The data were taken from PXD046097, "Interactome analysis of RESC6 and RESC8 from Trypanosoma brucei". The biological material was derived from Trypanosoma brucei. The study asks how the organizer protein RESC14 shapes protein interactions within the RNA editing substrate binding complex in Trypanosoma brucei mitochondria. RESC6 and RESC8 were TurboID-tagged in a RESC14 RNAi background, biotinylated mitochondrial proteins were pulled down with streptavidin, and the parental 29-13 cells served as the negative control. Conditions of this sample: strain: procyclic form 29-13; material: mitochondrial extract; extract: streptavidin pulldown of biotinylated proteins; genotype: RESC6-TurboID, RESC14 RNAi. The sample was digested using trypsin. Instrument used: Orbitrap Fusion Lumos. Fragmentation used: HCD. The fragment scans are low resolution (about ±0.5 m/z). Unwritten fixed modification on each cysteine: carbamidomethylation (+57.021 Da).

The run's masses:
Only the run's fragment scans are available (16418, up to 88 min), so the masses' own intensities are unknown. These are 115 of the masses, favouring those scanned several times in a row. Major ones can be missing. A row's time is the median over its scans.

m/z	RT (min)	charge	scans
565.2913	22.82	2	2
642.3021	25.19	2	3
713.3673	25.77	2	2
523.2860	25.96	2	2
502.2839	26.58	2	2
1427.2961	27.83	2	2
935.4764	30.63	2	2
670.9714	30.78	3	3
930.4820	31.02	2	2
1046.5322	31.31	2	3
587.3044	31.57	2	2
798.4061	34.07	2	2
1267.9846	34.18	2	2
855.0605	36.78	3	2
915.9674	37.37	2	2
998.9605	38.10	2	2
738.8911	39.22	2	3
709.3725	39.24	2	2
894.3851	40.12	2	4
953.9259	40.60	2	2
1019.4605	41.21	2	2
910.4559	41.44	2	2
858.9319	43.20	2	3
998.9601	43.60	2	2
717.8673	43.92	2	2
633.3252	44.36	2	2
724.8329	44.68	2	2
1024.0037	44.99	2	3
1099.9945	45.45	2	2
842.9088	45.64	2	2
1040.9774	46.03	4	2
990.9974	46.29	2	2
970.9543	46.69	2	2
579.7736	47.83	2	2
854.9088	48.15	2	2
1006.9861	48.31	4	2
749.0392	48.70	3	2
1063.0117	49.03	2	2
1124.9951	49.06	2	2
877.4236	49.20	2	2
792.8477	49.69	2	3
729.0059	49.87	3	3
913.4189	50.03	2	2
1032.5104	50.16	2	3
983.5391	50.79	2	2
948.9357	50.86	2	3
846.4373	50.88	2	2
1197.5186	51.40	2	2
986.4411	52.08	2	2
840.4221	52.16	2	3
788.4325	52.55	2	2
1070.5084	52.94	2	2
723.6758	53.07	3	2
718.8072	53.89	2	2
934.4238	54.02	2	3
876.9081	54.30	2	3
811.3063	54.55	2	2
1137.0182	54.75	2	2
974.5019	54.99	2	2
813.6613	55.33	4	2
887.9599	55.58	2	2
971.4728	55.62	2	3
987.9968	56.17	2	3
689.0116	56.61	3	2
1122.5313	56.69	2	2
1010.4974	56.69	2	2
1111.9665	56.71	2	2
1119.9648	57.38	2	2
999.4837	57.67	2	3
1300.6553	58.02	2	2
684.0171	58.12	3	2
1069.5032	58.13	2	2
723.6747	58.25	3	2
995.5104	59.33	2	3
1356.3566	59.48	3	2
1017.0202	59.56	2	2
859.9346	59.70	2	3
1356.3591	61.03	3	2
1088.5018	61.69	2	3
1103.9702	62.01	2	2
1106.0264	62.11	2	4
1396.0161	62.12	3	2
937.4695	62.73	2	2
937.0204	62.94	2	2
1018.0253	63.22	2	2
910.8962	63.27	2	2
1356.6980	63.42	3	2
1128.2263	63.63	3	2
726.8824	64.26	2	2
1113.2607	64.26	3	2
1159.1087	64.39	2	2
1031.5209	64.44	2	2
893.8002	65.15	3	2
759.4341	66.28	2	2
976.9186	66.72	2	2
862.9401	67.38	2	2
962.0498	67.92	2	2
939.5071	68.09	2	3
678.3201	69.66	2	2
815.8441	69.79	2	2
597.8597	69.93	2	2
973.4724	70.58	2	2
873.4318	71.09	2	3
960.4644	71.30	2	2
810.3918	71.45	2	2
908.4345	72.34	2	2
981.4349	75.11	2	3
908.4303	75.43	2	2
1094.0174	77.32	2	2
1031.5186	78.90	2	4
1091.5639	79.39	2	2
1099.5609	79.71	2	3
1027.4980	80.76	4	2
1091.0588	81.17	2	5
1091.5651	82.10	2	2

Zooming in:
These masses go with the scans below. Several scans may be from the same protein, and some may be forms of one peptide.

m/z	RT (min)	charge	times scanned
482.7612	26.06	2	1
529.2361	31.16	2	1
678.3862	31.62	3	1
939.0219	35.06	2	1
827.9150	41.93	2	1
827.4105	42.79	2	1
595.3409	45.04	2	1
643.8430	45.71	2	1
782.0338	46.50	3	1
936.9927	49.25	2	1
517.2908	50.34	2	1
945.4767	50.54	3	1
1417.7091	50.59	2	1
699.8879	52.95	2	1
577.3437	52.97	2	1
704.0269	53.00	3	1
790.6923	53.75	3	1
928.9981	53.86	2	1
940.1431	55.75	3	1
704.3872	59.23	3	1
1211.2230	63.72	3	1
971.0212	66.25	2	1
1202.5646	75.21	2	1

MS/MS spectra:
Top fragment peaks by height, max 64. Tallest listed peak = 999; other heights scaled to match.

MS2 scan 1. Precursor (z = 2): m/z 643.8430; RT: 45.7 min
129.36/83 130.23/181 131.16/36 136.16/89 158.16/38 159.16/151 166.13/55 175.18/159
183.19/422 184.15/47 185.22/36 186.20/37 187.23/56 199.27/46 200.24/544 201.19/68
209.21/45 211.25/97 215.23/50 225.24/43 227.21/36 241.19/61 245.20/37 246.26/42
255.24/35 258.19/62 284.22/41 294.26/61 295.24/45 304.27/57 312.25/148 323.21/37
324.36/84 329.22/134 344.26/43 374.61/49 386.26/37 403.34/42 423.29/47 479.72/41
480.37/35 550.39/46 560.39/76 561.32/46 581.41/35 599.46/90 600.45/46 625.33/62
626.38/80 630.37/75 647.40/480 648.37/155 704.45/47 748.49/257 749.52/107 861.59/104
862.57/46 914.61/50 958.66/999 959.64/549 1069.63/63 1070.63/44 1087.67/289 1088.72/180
Annotation: 158.16 y1-NH3, 175.18 y1, 183.19 b2-NH3, 200.24 b2, 304.27 y2, 312.25 b3-NH3, 324.36 y5²⁺, 329.22 b3, 386.26 y3-NH3, 403.34 y3, 550.39 y4, 599.46 y10-H2O²⁺, 630.37 y5-NH3, 647.40 y5, 648.37 y5 M+1, 748.49 y6, 749.52 y6 M+1, 861.59 y7, 862.57 y7 M+1, 958.66 y8, 959.64 y8 M+1, 1069.63 y9-H2O, 1087.67 y9, 1088.72 y9 M+1
Top hit: AQEPITPFVER
Confidence in the match: very high, 99%
Could also be: none close

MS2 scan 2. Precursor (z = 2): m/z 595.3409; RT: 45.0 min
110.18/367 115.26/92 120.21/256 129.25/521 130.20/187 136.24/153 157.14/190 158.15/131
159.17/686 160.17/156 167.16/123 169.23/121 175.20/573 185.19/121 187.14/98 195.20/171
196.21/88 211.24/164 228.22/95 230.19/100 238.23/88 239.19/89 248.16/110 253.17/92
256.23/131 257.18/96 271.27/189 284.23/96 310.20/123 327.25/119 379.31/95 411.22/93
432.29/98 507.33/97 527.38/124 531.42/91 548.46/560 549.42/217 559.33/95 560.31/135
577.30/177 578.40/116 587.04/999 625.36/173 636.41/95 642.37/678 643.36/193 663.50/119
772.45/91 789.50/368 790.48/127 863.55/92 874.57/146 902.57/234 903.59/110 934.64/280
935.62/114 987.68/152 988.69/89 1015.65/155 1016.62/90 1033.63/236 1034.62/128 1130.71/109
Annotation: 120.21 imm F, 129.25 a1, 157.14 y1-H2O, 175.20 y1, 228.22 a2, 238.23 b2-H2O, 239.19 b2-NH3, 256.23 b2, 271.27 y2-NH3, 310.20 b3-NH3, 327.25 b3, 432.29 y7²⁺, 527.38 b5, 531.42 y4-NH3, 548.46 y4, 549.42 y4 M+1, 625.36 b6-NH3, 642.37 b6, 643.36 b6 M+1, 663.50 y5, 772.45 b7-NH3, 789.50 b7, 790.48 b7 M+1, 863.55 y7, 874.57 a8, 902.57 b8, 903.59 b8 M+1, 934.64 y8, 935.62 y8 M+1, 987.68 a9, 1015.65 b9, 1033.63 y9, 1034.62 y9 M+1
Top hit: RVAAEDFILR
Confidence in the match: very high, 99%
Could also be: none close

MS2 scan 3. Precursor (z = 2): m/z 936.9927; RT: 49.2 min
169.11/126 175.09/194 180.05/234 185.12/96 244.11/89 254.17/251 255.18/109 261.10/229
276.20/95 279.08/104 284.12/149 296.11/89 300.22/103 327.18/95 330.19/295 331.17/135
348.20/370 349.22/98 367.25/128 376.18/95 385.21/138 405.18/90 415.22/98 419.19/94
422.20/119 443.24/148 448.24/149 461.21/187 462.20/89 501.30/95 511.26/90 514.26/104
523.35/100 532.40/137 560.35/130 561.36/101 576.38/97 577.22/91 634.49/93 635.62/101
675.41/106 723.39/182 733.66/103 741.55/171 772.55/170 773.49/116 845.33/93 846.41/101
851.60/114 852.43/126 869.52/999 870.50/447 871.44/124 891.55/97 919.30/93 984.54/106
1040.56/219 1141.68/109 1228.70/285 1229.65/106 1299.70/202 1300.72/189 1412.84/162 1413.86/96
Annotation: 261.10 b2, 276.20 y2, 330.19 b3-H2O or y3-NH3, 348.20 b3, 443.24 b4-H2O, 448.24 y4, 461.21 b4, 561.36 y5, 675.41 y6, 772.55 y7, 869.52 y8, 870.50 y8 M+1, 1040.56 y10, 1141.68 y11, 1228.70 y12, 1229.65 y12 M+1, 1299.70 y13, 1300.72 y13 M+1, 1412.84 y14, 1413.86 y14 M+1
Top hit: LM(ox)SLLASTGNPPNITAEK
Confidence in the match: very high, 99%
Could also be: none close

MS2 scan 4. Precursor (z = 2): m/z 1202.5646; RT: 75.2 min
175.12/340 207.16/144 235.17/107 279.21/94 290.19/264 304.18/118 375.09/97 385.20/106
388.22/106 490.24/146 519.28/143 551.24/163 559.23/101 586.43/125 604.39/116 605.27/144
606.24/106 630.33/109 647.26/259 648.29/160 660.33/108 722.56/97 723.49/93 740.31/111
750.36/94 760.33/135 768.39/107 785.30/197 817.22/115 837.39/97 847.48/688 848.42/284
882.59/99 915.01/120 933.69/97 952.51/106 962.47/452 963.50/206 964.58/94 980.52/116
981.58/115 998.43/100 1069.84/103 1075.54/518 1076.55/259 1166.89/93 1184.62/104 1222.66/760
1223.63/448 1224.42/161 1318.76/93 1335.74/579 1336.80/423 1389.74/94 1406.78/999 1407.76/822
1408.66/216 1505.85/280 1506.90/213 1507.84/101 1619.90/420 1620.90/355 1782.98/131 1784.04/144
Annotation: 175.12 y1, 207.16 a2, 235.17 b2, 290.19 y2, 304.18 b3-H2O, 388.22 y3-NH3, 490.24 b5-H2O, 519.28 y4, 604.39 b6-H2O, 605.27 b6-NH3, 630.33 y5-NH3, 647.26 y5, 760.33 y6, 768.39 b7-NH3, 785.30 b7, 847.48 y7, 848.42 y7 M+1, 962.47 y8, 963.50 y8 M+1, 980.52 b9-H2O, 998.43 b9, 1075.54 y9, 1076.55 y9 M+1, 1222.66 y10, 1223.63 y10 M+1, 1318.76 y11-NH3, 1335.74 y11, 1336.80 y11 M+1, 1389.74 y12-NH3, 1406.78 y12, 1407.76 y12 M+1, 1505.85 y13, 1506.90 y13 M+1, 1619.90 y14, 1620.90 y14 M+1, 1782.98 y15, 1784.04 y15 M+1
Top hit: SFSADNYNVALFLDSIQNDDR
Confidence in the match: very high, 99%
Could also be: none close

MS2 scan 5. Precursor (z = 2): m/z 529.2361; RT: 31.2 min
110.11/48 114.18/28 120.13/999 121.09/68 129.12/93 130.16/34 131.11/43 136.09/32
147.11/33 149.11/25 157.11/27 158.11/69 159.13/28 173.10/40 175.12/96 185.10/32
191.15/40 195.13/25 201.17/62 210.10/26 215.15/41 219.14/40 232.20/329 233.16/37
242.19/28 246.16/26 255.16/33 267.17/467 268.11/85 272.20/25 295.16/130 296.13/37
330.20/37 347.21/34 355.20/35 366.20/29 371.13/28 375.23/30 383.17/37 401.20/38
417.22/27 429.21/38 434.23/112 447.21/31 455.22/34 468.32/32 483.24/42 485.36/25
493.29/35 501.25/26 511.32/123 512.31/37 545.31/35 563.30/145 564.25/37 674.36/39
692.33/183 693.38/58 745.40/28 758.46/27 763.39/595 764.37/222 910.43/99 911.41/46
Annotation: 157.11 y1-H2O, 158.11 y1-NH3, 175.12 y1, 215.15 y2-NH3, 232.20 y2, 267.17 a2, 295.16 b2, 330.20 y3-NH3, 347.21 y3, 366.20 b3, 417.22 y4-NH3, 434.23 y4, 545.31 y5-H2O, 563.30 y5, 564.25 y5 M+1, 674.36 y6-H2O, 692.33 y6, 745.40 y7-H2O, 763.39 y7, 764.37 y7 M+1, 910.43 y8, 911.41 y8 M+1
Top hit: FFAEESDGR
Confidence in the match: very high, 99%
Could also be: none close

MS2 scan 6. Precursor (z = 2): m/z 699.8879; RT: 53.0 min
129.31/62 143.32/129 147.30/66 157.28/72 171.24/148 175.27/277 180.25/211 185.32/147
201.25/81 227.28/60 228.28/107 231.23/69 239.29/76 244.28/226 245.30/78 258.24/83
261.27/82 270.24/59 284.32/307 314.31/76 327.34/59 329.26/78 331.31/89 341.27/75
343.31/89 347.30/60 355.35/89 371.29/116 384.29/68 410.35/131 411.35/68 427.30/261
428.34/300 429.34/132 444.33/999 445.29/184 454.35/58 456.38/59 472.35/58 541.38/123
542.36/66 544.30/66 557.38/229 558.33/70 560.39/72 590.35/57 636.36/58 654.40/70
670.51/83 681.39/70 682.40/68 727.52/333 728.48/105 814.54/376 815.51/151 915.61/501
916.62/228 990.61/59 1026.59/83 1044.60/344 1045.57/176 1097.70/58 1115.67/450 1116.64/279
Annotation: 143.32 a2, 157.28 y1-H2O, 171.24 b2, 175.27 y1, 284.32 b3, 327.34 a4, 329.26 y3-H2O, 347.30 y3, 355.35 b4, 427.30 y4-NH3, 444.33 y4, 445.29 y4 M+1, 456.38 a5, 557.38 y5, 558.33 y5 M+1, 654.40 b7-H2O, 670.51 y6, 727.52 y7, 728.48 y7 M+1, 814.54 y8, 815.51 y8 M+1, 915.61 y9, 916.62 y9 M+1, 1026.59 y10-H2O, 1044.60 y10, 1045.57 y10 M+1, 1097.70 y11-H2O, 1115.67 y11, 1116.64 y11 M+1
Top hit: GLIAETSGLIPGDR
Confidence in the match: very high, 99%
Could also be: none close

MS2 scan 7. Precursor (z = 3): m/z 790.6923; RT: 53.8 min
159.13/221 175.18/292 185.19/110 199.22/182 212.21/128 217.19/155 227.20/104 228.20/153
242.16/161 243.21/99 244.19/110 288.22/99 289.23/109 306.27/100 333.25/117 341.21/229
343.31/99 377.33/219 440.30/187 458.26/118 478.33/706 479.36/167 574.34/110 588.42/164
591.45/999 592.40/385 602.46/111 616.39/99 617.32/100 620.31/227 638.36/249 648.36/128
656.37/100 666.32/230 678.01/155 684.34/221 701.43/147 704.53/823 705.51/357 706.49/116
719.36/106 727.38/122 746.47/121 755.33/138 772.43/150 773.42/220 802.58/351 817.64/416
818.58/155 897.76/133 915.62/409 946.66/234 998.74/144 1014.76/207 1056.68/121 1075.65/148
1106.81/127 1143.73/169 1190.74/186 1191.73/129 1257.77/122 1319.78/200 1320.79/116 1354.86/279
Annotation: 159.13 b2, 175.18 y1, 242.16 b3-H2O, 288.22 y2-H2O, 289.23 y2-NH3 or b6²⁺, 306.27 y2, 377.33 y3, 478.33 y4, 479.36 y4 M+1, 591.45 y5, 592.40 y5 M+1, 648.36 b12²⁺, 666.32 y17³⁺, 704.53 y6, 705.51 y6 M+1, 719.36 b7-H2O, 817.64 y7, 818.58 y7 M+1, 897.76 y15²⁺, 946.66 y8, 998.74 y17²⁺, 1075.65 y9, 1106.81 y19²⁺, 1190.74 y10, 1191.73 y10 M+1, 1319.78 y11, 1320.79 y11 M+1
Top hit: GTTDSDCADKEDEELLLTAMR
Confidence in the match: very high, 99%
Could also be: none close

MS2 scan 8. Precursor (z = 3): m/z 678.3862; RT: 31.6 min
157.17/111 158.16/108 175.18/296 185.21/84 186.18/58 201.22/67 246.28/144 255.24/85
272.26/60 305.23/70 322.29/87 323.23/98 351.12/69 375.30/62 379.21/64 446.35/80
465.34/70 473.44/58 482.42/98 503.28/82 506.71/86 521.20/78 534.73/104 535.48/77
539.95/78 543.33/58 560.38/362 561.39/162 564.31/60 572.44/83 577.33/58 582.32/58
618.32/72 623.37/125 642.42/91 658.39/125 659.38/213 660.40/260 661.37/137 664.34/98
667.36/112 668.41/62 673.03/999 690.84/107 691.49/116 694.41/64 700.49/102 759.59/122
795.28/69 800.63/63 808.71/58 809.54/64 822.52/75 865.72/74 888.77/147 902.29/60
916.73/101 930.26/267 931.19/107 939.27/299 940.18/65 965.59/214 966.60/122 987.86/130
Annotation: 157.17 y1-H2O, 175.18 y1, 473.44 b5, 534.73 b10²⁺, 572.44 b6, 667.36 y11²⁺, 690.84 b13²⁺, 700.49 b7, 759.59 b14²⁺, 865.72 b16²⁺, 888.77 y16²⁺, 930.26 b17²⁺ or y17-H2O²⁺, 939.27 y17²⁺, 965.59 y8, 966.60 y8 M+1
Top hit: RTSGAVQVLRPSQHVLER
Confidence in the match: very high, 99%
Could also be: none close

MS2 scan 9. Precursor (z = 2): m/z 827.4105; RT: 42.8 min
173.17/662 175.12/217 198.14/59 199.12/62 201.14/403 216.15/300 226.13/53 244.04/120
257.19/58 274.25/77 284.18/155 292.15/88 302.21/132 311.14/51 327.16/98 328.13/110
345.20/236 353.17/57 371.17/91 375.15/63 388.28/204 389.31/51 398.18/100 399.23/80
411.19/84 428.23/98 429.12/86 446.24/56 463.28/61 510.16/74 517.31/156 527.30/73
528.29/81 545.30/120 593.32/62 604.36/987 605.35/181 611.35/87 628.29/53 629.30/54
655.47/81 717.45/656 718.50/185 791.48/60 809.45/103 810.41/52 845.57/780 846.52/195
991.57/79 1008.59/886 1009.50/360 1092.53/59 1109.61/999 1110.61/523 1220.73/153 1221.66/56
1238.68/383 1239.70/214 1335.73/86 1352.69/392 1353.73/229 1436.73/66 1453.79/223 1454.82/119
Annotation: 173.17 a2, 175.12 y1, 201.14 b2, 257.19 y2-NH3, 284.18 b3-H2O, 302.21 b3, 371.17 y3-NH3, 388.28 y3, 389.31 y3 M+1, 398.18 b4-H2O, 517.31 y4, 527.30 b5-H2O, 528.29 b5-NH3, 545.30 b5, 604.36 y5, 605.35 y5 M+1, 628.29 b6-H2O, 629.30 b6-NH3, 717.45 y6, 718.50 y6 M+1, 791.48 b7-H2O, 809.45 b7, 810.41 b7 M+1, 845.57 y7, 846.52 y7 M+1, 991.57 y8-NH3, 1008.59 y8, 1009.50 y8 M+1, 1092.53 y9-NH3, 1109.61 y9, 1110.61 y9 M+1, 1220.73 y10-H2O, 1238.68 y10, 1239.70 y10 M+1, 1335.73 y11-NH3, 1352.69 y11, 1353.73 y11 M+1, 1436.73 y12-NH3, 1453.79 y12, 1454.82 y12 M+1
Top hit: SLTNETYQISENVR
Confidence in the match: very high, 99%
Could also be: none close

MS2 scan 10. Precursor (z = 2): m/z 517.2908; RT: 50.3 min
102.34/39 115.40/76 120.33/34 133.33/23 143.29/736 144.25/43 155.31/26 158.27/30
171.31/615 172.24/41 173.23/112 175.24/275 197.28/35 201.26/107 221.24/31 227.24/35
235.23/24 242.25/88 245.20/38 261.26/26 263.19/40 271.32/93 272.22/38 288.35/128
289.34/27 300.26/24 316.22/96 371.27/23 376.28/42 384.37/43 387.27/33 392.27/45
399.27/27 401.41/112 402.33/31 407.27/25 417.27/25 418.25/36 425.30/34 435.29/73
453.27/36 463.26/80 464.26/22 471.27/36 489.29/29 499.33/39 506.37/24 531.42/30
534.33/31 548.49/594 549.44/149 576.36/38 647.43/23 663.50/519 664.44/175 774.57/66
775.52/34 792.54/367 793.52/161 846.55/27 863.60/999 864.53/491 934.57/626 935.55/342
Compared with scan 2, this peptide measures about 156.10 Da lighter. Shared peaks include that scan's y1, y4, y5, y7 and y8. Moved by the same mass: scan 2's b3 to 171.31 (b2 here), b5 to 371.27 (b4 here).
Annotation: 120.33 imm F, 143.29 a2, 158.27 y1-NH3, 171.31 b2, 175.24 y1, 242.25 b3, 271.32 y2-NH3, 288.35 y2, 371.27 b4, 384.37 y3-NH3, 401.41 y3, 402.33 y3 M+1, 531.42 y4-NH3, 548.49 y4, 549.44 y4 M+1, 663.50 y5, 664.44 y5 M+1, 774.57 y6-H2O, 792.54 y6, 793.52 y6 M+1, 846.55 y7-NH3, 863.60 y7, 864.53 y7 M+1, 934.57 y8, 935.55 y8 M+1
Top hit: VAAEDFILR
Confidence in the match: very high, 99%
Could also be: none close

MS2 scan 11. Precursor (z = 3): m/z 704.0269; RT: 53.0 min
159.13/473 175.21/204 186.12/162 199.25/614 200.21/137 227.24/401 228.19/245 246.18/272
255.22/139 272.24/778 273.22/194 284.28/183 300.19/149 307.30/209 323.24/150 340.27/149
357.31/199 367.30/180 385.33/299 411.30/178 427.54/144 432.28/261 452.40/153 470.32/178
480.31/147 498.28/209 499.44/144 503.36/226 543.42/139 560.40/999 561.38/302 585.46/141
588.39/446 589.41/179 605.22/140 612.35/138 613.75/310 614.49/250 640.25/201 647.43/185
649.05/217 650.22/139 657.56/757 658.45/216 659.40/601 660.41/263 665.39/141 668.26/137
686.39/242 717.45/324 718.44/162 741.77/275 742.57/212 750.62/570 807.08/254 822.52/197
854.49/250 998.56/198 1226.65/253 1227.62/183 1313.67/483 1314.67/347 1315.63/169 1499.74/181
Annotation: 159.13 imm W, 175.21 y1, 199.25 a2, 227.24 b2, 255.22 y2-NH3, 272.24 y2, 357.31 a4, 367.30 b4-H2O, 385.33 b4, 432.28 y3, 480.31 b5-H2O, 498.28 b5, 585.46 y11²⁺ or b12²⁺, 588.39 y5, 589.41 y5 M+1, 613.75 y12²⁺, 657.56 y13²⁺, 717.45 y6, 718.44 y6 M+1, 750.62 y14²⁺, 807.08 y15²⁺, 854.49 y7, 998.56 y9, 1226.65 y12, 1227.62 y12 M+1, 1313.67 y13, 1314.67 y13 M+1, 1499.74 y14
Top hit: LLTGLLWSGGNGSHEGVCPR
Confidence in the match: very high, 99%
Could also be: none close

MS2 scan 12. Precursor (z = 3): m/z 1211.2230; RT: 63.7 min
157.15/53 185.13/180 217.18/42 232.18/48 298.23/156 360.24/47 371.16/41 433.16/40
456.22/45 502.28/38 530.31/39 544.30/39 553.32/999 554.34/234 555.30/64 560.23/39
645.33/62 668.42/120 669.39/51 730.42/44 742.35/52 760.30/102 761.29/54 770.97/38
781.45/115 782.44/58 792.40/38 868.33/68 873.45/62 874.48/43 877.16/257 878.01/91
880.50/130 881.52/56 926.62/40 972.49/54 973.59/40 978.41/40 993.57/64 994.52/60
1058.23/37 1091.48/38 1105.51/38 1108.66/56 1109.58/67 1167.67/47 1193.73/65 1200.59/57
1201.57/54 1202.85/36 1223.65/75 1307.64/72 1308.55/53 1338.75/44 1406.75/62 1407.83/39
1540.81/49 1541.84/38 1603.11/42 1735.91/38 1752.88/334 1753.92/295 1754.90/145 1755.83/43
Annotation: 185.13 b2, 232.18 y2, 298.23 b3, 456.22 y4, 544.30 b5, 553.32 y5, 554.34 y5 M+1, 668.42 y6, 669.39 y6 M+1, 730.42 b7, 760.30 b15²⁺, 770.97 y14²⁺, 781.45 y7, 782.44 y7 M+1, 874.48 b9, 877.16 y16²⁺, 880.50 y8, 881.52 y8 M+1, 926.62 y17²⁺, 993.57 y9, 1105.51 b11, 1108.66 y10, 1223.65 y11, 1307.64 b13, 1308.55 b13 M+1, 1338.75 y12, 1406.75 b14, 1407.83 b14 M+1, 1540.81 y14, 1541.84 y14 M+1, 1735.91 y16-NH3, 1752.88 y16, 1753.92 y16 M+1
Top hit: LALMDADSGCASDVLCTVPDTTDDDIVLDPSHGR
Confidence in the match: very high, 99%
Could also be: none close

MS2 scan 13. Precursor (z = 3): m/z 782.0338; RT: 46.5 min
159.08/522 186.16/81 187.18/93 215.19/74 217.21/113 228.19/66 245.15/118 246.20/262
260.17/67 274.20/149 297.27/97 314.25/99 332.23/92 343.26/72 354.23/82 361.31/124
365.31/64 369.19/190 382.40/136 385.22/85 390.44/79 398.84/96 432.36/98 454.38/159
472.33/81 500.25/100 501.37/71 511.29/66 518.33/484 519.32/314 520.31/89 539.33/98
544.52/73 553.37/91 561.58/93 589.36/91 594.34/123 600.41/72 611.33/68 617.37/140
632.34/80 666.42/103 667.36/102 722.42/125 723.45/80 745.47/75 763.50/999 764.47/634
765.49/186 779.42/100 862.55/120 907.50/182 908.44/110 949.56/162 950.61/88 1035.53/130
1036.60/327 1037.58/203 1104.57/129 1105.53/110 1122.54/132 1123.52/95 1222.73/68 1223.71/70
Annotation: 159.08 imm W, 228.19 y2-H2O, 246.20 y2, 260.17 y5²⁺, 343.26 y3-H2O, 361.31 y3, 369.19 b3, 382.40 y7²⁺, 390.44 b7²⁺, 432.36 y4, 454.38 b8²⁺, 518.33 b9²⁺, 594.34 b5, 666.42 y6, 722.42 b6, 745.47 y7-H2O, 763.50 y7, 764.47 y7 M+1, 779.42 b7, 862.55 y8, 907.50 b8, 908.44 b8 M+1, 949.56 y9, 950.61 y9 M+1, 1035.53 b9, 1036.60 y10, 1037.58 y10 M+1, 1104.57 b10-H2O, 1105.53 b10-H2O M+1, 1122.54 b10, 1123.52 b10 M+1, 1222.73 y11
Top hit: ACHPQQGQQSWSSVPFSADVK
Confidence in the match: very high, 99%
Could also be: none close

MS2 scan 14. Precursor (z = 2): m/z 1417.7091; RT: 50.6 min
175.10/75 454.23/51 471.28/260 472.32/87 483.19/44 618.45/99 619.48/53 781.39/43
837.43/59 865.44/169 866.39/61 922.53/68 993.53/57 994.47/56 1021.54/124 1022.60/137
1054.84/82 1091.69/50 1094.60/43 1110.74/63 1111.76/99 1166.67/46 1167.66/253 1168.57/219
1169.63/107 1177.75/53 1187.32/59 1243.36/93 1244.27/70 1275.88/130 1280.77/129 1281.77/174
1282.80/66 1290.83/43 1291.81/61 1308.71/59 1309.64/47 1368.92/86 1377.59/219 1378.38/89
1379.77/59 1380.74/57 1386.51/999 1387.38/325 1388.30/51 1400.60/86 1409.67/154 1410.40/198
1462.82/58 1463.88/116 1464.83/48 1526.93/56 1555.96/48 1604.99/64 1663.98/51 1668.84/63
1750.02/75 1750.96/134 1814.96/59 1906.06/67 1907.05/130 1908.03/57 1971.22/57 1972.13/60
Annotation: 175.10 y1, 454.23 y4-NH3, 471.28 y4, 472.32 y4 M+1, 618.45 y5, 619.48 y5 M+1, 781.39 y6, 837.43 a8, 865.44 b8, 866.39 b8 M+1, 922.53 b9, 993.53 a10, 1021.54 b10, 1091.69 b11-NH3, 1110.74 y10, 1167.66 y11, 1168.57 y11 M+1, 1177.75 b12-H2O, 1280.77 y12, 1290.83 b13-H2O, 1291.81 b13-NH3, 1308.71 b13, 1309.64 b13 M+1, 1379.77 y13, 1380.74 y13 M+1, 1409.67 parent-NH3²⁺
Top hit: VADLSQNHGVSSIM(ox)VIGGSGQYFPQAR
Confidence in the match: high, 90%
Could also be: none close

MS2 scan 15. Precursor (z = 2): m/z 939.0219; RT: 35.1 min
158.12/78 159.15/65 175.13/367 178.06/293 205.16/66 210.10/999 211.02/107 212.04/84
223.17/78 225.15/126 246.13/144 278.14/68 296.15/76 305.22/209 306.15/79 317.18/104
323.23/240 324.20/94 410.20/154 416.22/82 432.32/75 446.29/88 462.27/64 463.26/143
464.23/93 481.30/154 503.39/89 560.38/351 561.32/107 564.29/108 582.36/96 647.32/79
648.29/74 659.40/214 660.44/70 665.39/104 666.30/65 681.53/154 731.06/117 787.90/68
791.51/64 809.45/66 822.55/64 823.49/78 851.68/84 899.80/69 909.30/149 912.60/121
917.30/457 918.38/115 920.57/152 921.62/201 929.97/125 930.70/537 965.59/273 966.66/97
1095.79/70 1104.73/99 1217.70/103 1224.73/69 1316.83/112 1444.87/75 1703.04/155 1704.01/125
Compared with scan 8, the neutral mass is about 156.11 Da lighter. Shared peaks include scan 8's y1 and y8. Shifted by that mass, divided by the ion's charge: that scan's b5 to 317.18 (b4 here), b6 to 416.22 (b5 here), b14²⁺ to 681.53 (b13²⁺ here).
Annotation: 158.12 y1-NH3, 175.13 y1, 246.13 b3, 317.18 b4, 416.22 b5, 681.53 b13²⁺, 731.06 b14²⁺, 912.60 b9, 929.97 parent-H2O²⁺, 965.59 y8, 966.66 y8 M+1, 1104.73 y9-NH3, 1217.70 y10-NH3, 1224.73 b12, 1316.83 y11-NH3, 1444.87 y12-NH3, 1703.04 b16, 1704.01 b16 M+1
Top hit: TSGAVQVLRPSQHVLER
Confidence in the match: very high, 99%
Could also be: none close

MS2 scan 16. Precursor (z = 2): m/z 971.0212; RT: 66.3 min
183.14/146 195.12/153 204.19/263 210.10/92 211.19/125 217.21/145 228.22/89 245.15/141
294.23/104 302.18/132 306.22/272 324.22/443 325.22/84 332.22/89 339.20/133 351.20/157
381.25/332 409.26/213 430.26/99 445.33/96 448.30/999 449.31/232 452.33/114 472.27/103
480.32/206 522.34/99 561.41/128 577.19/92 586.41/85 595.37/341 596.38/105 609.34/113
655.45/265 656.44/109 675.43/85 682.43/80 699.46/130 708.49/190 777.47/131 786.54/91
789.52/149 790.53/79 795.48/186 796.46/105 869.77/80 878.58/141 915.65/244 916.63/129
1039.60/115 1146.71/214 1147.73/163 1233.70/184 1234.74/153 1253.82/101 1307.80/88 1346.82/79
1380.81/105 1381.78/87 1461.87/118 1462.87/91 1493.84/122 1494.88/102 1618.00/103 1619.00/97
Annotation: 204.19 y2, 306.22 b3-H2O, 324.22 b3, 351.20 y3, 381.25 b4, 430.26 y4-H2O, 448.30 y4, 449.31 y4 M+1, 452.33 a5, 480.32 b5, 561.41 y5, 595.37 b6, 596.38 b6 M+1, 675.43 y6, 708.49 b7, 777.47 b8-H2O, 789.52 y7, 790.53 y7 M+1, 795.48 b8, 796.46 b8 M+1, 1039.60 b10, 1146.71 y10, 1147.73 y10 M+1, 1233.70 y11, 1234.74 y11 M+1, 1346.82 y12, 1380.81 b13, 1381.78 b13 M+1, 1461.87 y13, 1462.87 y13 M+1, 1493.84 b14, 1494.88 b14 M+1, 1618.00 y15, 1619.00 y15 M+1
Top hit: SVHGVDISPFINNLPFGK
Confidence in the match: very high, 99%
Could also be: none close

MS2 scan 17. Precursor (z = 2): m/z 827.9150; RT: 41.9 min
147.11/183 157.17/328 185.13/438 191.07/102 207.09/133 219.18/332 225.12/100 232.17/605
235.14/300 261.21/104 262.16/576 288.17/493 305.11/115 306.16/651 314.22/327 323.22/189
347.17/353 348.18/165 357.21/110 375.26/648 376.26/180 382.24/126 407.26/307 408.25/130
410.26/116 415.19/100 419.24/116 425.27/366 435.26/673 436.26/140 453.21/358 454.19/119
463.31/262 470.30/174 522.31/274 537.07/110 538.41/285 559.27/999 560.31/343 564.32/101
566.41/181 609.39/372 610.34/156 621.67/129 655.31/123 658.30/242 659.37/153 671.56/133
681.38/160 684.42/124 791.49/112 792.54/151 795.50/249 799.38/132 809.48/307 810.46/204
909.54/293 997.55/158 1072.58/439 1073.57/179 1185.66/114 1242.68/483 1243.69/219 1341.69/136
Annotation: 157.17 a2, 185.13 b2, 232.17 y2, 314.22 b3, 347.17 y3, 470.30 b5, 537.07 y9²⁺, 559.27 y5, 560.31 y5 M+1, 658.30 y6, 671.56 y12²⁺, 792.54 y14²⁺, 795.50 y7, 909.54 y8, 997.55 b9, 1072.58 y9, 1073.57 y9 M+1, 1185.66 y10, 1242.68 y11, 1243.69 y11 M+1, 1341.69 y12
Top hit: ALEVGIYNHVPDDGR
Confidence in the match: very high, 99%
Could also be: none close

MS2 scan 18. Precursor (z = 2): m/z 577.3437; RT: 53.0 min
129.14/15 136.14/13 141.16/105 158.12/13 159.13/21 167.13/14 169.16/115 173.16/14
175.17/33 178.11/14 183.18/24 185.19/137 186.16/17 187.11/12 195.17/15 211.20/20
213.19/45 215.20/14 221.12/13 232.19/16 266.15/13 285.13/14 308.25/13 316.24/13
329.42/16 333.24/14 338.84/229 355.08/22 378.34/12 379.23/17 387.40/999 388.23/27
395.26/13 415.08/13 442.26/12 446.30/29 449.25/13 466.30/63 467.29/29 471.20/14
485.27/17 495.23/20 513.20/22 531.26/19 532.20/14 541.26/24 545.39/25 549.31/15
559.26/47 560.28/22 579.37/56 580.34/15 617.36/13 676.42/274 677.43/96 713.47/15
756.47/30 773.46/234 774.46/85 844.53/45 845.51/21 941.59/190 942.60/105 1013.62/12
Annotation: 175.17 y1, 185.19 a2, 213.19 b2, 338.84 y6²⁺, 387.40 y7²⁺, 466.30 y4, 579.37 y5, 580.34 y5 M+1, 676.42 y6, 677.43 y6 M+1, 756.47 y7-NH3, 773.46 y7, 774.46 y7 M+1, 844.53 y8, 845.51 y8 M+1, 941.59 y9, 942.60 y9 M+1
Top hit: LVPAPPLSFGR
Confidence in the match: very high, 99%
Could also be: none close

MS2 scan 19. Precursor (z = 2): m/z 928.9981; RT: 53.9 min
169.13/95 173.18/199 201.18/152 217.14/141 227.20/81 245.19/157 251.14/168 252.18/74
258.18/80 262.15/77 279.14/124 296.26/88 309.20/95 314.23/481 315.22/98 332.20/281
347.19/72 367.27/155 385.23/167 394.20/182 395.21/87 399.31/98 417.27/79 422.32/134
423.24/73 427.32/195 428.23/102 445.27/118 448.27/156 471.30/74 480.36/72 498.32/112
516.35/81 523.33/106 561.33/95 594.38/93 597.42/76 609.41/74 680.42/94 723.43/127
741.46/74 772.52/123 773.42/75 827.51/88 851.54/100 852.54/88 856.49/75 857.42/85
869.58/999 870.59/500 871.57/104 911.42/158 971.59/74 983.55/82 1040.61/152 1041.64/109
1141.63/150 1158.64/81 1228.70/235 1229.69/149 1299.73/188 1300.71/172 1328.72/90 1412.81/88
Against scan 3, this peptide measures about 15.99 Da lighter. Recurring here: that scan's y5, y7, y8, y10, y11, y12, y13 and y14. Shifted by that mass: scan 3's b2 to 245.19, b3 to 332.20, b4 to 445.27.
Annotation: 217.14 a2, 227.20 b2-H2O, 245.19 b2, 258.18 y2-H2O, 314.23 b3-H2O, 332.20 b3, 347.19 y3, 417.27 a4, 427.32 b4-H2O, 445.27 b4, 448.27 y4, 561.33 y5, 772.52 y7, 773.42 y7 M+1, 851.54 y8-H2O, 856.49 b9-H2O, 869.58 y8, 870.59 y8 M+1, 971.59 b10-NH3, 983.55 y9, 1040.61 y10, 1041.64 y10 M+1, 1141.63 y11, 1228.70 y12, 1229.69 y12 M+1, 1299.73 y13, 1300.71 y13 M+1, 1412.81 y14
Top hit: LMSLLASTGNPPNITAEK
Confidence in the match: very high, 99%
Could also be: none close

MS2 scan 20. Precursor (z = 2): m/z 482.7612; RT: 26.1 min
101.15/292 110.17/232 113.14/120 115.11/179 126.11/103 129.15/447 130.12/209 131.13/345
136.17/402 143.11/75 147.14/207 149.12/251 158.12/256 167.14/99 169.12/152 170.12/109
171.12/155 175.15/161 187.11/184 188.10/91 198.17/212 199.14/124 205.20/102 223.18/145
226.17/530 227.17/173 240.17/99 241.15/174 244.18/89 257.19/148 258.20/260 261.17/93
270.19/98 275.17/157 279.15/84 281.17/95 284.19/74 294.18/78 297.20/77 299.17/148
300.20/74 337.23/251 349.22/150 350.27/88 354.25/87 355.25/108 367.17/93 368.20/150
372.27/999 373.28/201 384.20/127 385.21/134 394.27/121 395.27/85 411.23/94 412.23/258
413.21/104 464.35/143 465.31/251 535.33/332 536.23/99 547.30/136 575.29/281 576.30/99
Annotation: 101.15 a1, 129.15 y1-H2O, 136.17 imm Y, 147.14 y1, 198.17 b2-H2O, 257.19 y2-H2O, 275.17 y2, 299.17 b3-H2O, 354.25 y3-H2O, 372.27 y3, 373.28 y3 M+1, 412.23 b4-H2O, 535.33 y4, 536.23 y4 M+1, 575.29 b5-H2O
Top hit: QSTLYPQK
Confidence in the match: very high, 99%
Could also be: none close

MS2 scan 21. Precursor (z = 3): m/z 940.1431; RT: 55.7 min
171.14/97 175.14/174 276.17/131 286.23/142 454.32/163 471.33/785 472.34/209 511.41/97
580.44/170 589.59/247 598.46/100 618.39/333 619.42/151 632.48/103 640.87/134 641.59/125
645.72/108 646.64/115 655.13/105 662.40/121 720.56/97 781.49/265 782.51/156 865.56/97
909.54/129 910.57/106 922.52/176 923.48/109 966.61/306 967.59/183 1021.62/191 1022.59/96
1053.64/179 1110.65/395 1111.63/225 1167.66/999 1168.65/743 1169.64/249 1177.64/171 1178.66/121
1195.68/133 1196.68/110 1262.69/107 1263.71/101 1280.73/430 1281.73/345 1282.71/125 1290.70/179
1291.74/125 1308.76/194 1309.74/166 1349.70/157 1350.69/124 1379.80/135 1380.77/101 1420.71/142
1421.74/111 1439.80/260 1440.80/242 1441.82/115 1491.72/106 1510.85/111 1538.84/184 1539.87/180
Against scan 14, the neutral mass is about 16.00 Da lighter. Recurring here: that scan's y1, y4, y5, y6, y10, y11, y12 and y13.
Annotation: 171.14 b2, 175.14 y1, 286.23 b3, 454.32 y4-NH3, 471.33 y4, 472.34 y4 M+1, 511.41 b10²⁺, 598.46 b12²⁺, 618.39 y5, 619.42 y5 M+1, 640.87 y12²⁺, 655.13 b13²⁺, 720.56 b14²⁺, 781.49 y6, 782.51 y6 M+1, 865.56 b8, 909.54 y7, 922.52 b9, 923.48 b9 M+1, 966.61 y8, 967.59 y8 M+1, 1021.62 b10, 1022.59 b10 M+1, 1053.64 y9, 1110.65 y10, 1111.63 y10 M+1, 1167.66 y11, 1168.65 y11 M+1, 1177.64 b12-H2O, 1195.68 b12, 1196.68 b12 M+1, 1262.69 y12-H2O, 1280.73 y12, 1281.73 y12 M+1, 1290.70 b13-H2O, 1291.74 b13-H2O M+1, 1308.76 b13, 1309.74 b13 M+1, 1379.80 y13, 1380.77 y13 M+1, 1439.80 b14, 1440.80 b14 M+1, 1510.85 y14, 1538.84 b15, 1539.87 b15 M+1
Top hit: VADLSQNHGVSSIMVIGGSGQYFPQAR
Confidence in the match: very high, 99%
Could also be: none close

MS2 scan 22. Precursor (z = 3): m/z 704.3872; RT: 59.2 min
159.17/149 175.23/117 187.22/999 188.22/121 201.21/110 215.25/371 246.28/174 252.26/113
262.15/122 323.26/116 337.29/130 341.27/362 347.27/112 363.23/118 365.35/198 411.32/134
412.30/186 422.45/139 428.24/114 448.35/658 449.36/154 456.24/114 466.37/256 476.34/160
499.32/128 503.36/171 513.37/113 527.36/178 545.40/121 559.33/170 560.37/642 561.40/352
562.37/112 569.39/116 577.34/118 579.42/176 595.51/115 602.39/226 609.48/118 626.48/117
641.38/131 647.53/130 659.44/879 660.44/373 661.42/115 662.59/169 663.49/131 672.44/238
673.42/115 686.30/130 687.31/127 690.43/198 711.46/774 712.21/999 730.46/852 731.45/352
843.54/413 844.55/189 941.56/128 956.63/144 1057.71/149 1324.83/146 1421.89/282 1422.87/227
Annotation: 187.22 a2, 215.25 b2, 323.26 y3-H2O, 341.27 y3, 422.45 y9²⁺, 527.36 y5-H2O, 545.40 y5, 559.33 b6-H2O, 569.39 b12-H2O²⁺, 577.34 b6, 602.39 y6, 641.38 y7-H2O, 659.44 y7, 660.44 y7 M+1, 672.44 b7-H2O, 673.42 b7-H2O M+1, 690.43 b7, 711.46 y15²⁺, 730.46 y8, 731.45 y8 M+1, 843.54 y9, 844.55 y9 M+1, 941.56 b10, 956.63 y10, 1057.71 y11, 1324.83 y14, 1421.89 y15, 1422.87 y15 M+1
Top hit: TITGM(ox)GLPPGLTLIAGGGFHGK
Confidence in the match: very high, 99%
Could also be: none close

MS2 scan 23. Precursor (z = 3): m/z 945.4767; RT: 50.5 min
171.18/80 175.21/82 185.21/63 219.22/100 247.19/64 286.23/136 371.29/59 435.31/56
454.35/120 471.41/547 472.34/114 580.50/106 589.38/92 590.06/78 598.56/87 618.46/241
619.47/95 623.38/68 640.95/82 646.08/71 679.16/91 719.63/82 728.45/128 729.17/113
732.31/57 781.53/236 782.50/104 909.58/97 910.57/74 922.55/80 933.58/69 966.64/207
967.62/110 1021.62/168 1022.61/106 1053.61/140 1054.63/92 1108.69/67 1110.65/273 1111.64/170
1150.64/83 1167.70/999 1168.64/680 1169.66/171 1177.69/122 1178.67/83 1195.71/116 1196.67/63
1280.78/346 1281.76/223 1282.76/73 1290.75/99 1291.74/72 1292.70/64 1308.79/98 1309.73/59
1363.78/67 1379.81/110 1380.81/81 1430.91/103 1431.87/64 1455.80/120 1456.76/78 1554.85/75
Same neutral mass as scan 14, at another charge and at about the same time. The peaks in common include scan 14's y1, y4, y5, y6, y10, y11, y12 and y13.
Annotation: 171.18 b2, 175.21 y1, 286.23 b3, 371.29 a4, 454.35 y4-NH3, 471.41 y4, 472.34 y4 M+1, 598.56 b12²⁺, 618.46 y5, 619.47 y5 M+1, 640.95 y12²⁺, 646.08 b13-H2O²⁺, 719.63 b14-H2O²⁺, 728.45 b7 or b14²⁺, 781.53 y6, 782.50 y6 M+1, 909.58 y7, 922.55 b9, 966.64 y8, 967.62 y8 M+1, 1021.62 b10, 1022.61 b10 M+1, 1053.61 y9, 1054.63 y9 M+1, 1108.69 b11, 1110.65 y10, 1111.64 y10 M+1, 1150.64 y11-NH3, 1167.70 y11, 1168.64 y11 M+1, 1177.69 b12-H2O, 1195.71 b12, 1196.67 b12 M+1, 1280.78 y12, 1281.76 y12 M+1, 1290.75 b13-H2O, 1308.79 b13, 1309.73 b13 M+1, 1379.81 y13, 1380.81 y13 M+1, 1455.80 b14, 1456.76 b14 M+1, 1554.85 b15
Top hit: VADLSQNHGVSSIM(ox)VIGGSGQYFPQAR
Confidence in the match: very high, 99%
Could also be: none close

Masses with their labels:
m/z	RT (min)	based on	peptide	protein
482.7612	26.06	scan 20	QSTLYPQK	25N14.30
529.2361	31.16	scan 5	FFAEESDGR	Tb07.22O10.800
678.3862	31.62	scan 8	RTSGAVQVLRPSQHVLER	Tb03.30P12.70
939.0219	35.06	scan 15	TSGAVQVLRPSQHVLER	Tb03.30P12.70
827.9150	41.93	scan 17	ALEVGIYNHVPDDGR	Tb03.30P12.70
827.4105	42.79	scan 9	SLTNETYQISENVR	Tb03.30P12.70
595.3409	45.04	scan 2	RVAAEDFILR	Tb03.30P12.70
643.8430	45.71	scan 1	AQEPITPFVER	Tb03.30P12.70
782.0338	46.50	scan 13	ACHPQQGQQSWSSVPFSADVK	Uncharacterized protein (Q389J4)
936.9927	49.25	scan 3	LM(ox)SLLASTGNPPNITAEK	Uncharacterized protein (Q389J4)
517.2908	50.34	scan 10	VAAEDFILR	Tb03.30P12.70
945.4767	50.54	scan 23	VADLSQNHGVSSIM(ox)VIGGSGQYFPQAR	Tb03.30P12.70
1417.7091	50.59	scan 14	VADLSQNHGVSSIM(ox)VIGGSGQYFPQAR	Tb03.30P12.70
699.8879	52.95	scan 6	GLIAETSGLIPGDR	Tb07.22O10.800
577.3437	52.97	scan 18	LVPAPPLSFGR	Tb07.22O10.800
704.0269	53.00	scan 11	LLTGLLWSGGNGSHEGVCPR	Uncharacterized protein (Q389J4)
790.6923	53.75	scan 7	GTTDSDCADKEDEELLLTAMR	Uncharacterized protein (Q389J4)
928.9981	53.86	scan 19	LMSLLASTGNPPNITAEK	Uncharacterized protein (Q389J4)
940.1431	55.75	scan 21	VADLSQNHGVSSIMVIGGSGQYFPQAR	Tb03.30P12.70
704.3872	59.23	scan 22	TITGM(ox)GLPPGLTLIAGGGFHGK	Tb03.30P12.70
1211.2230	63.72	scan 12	LALMDADSGCASDVLCTVPDTTDDDIVLDPSHGR	Tb07.22O10.800
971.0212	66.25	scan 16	SVHGVDISPFINNLPFGK	Tb03.30P12.70
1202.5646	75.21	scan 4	SFSADNYNVALFLDSIQNDDR	Uncharacterized protein (Q389J4)

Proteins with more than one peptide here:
- Scans 1, 2, 8, 9, 10, 14, 15, 16, 17, 21, 22 and 23: 10 peptides of Mitochondrial RNA binding complex 1 subunit (Tb03.30P12.70, Q57ZF2). These scans cover residues 71-84, 128-137, 150-167, 298-319, 325-339, 358-375 and 431-468 of its 668 residues.
- Scans 3, 4, 7, 11, 13 and 19: 5 peptides of Uncharacterized protein (Tb10.26.0440, Q389J4). These scans cover residues 173-193, 476-496, 775-792, 862-881 and 1234-1254 of its 1361 residues.
- Scans 5, 6, 12 and 18: 4 peptides of EngB-type G domain-containing protein (Tb07.22O10.800, Q57XL1). These scans cover residues 39-72, 140-150, 412-425 and 740-748 of its 900 residues.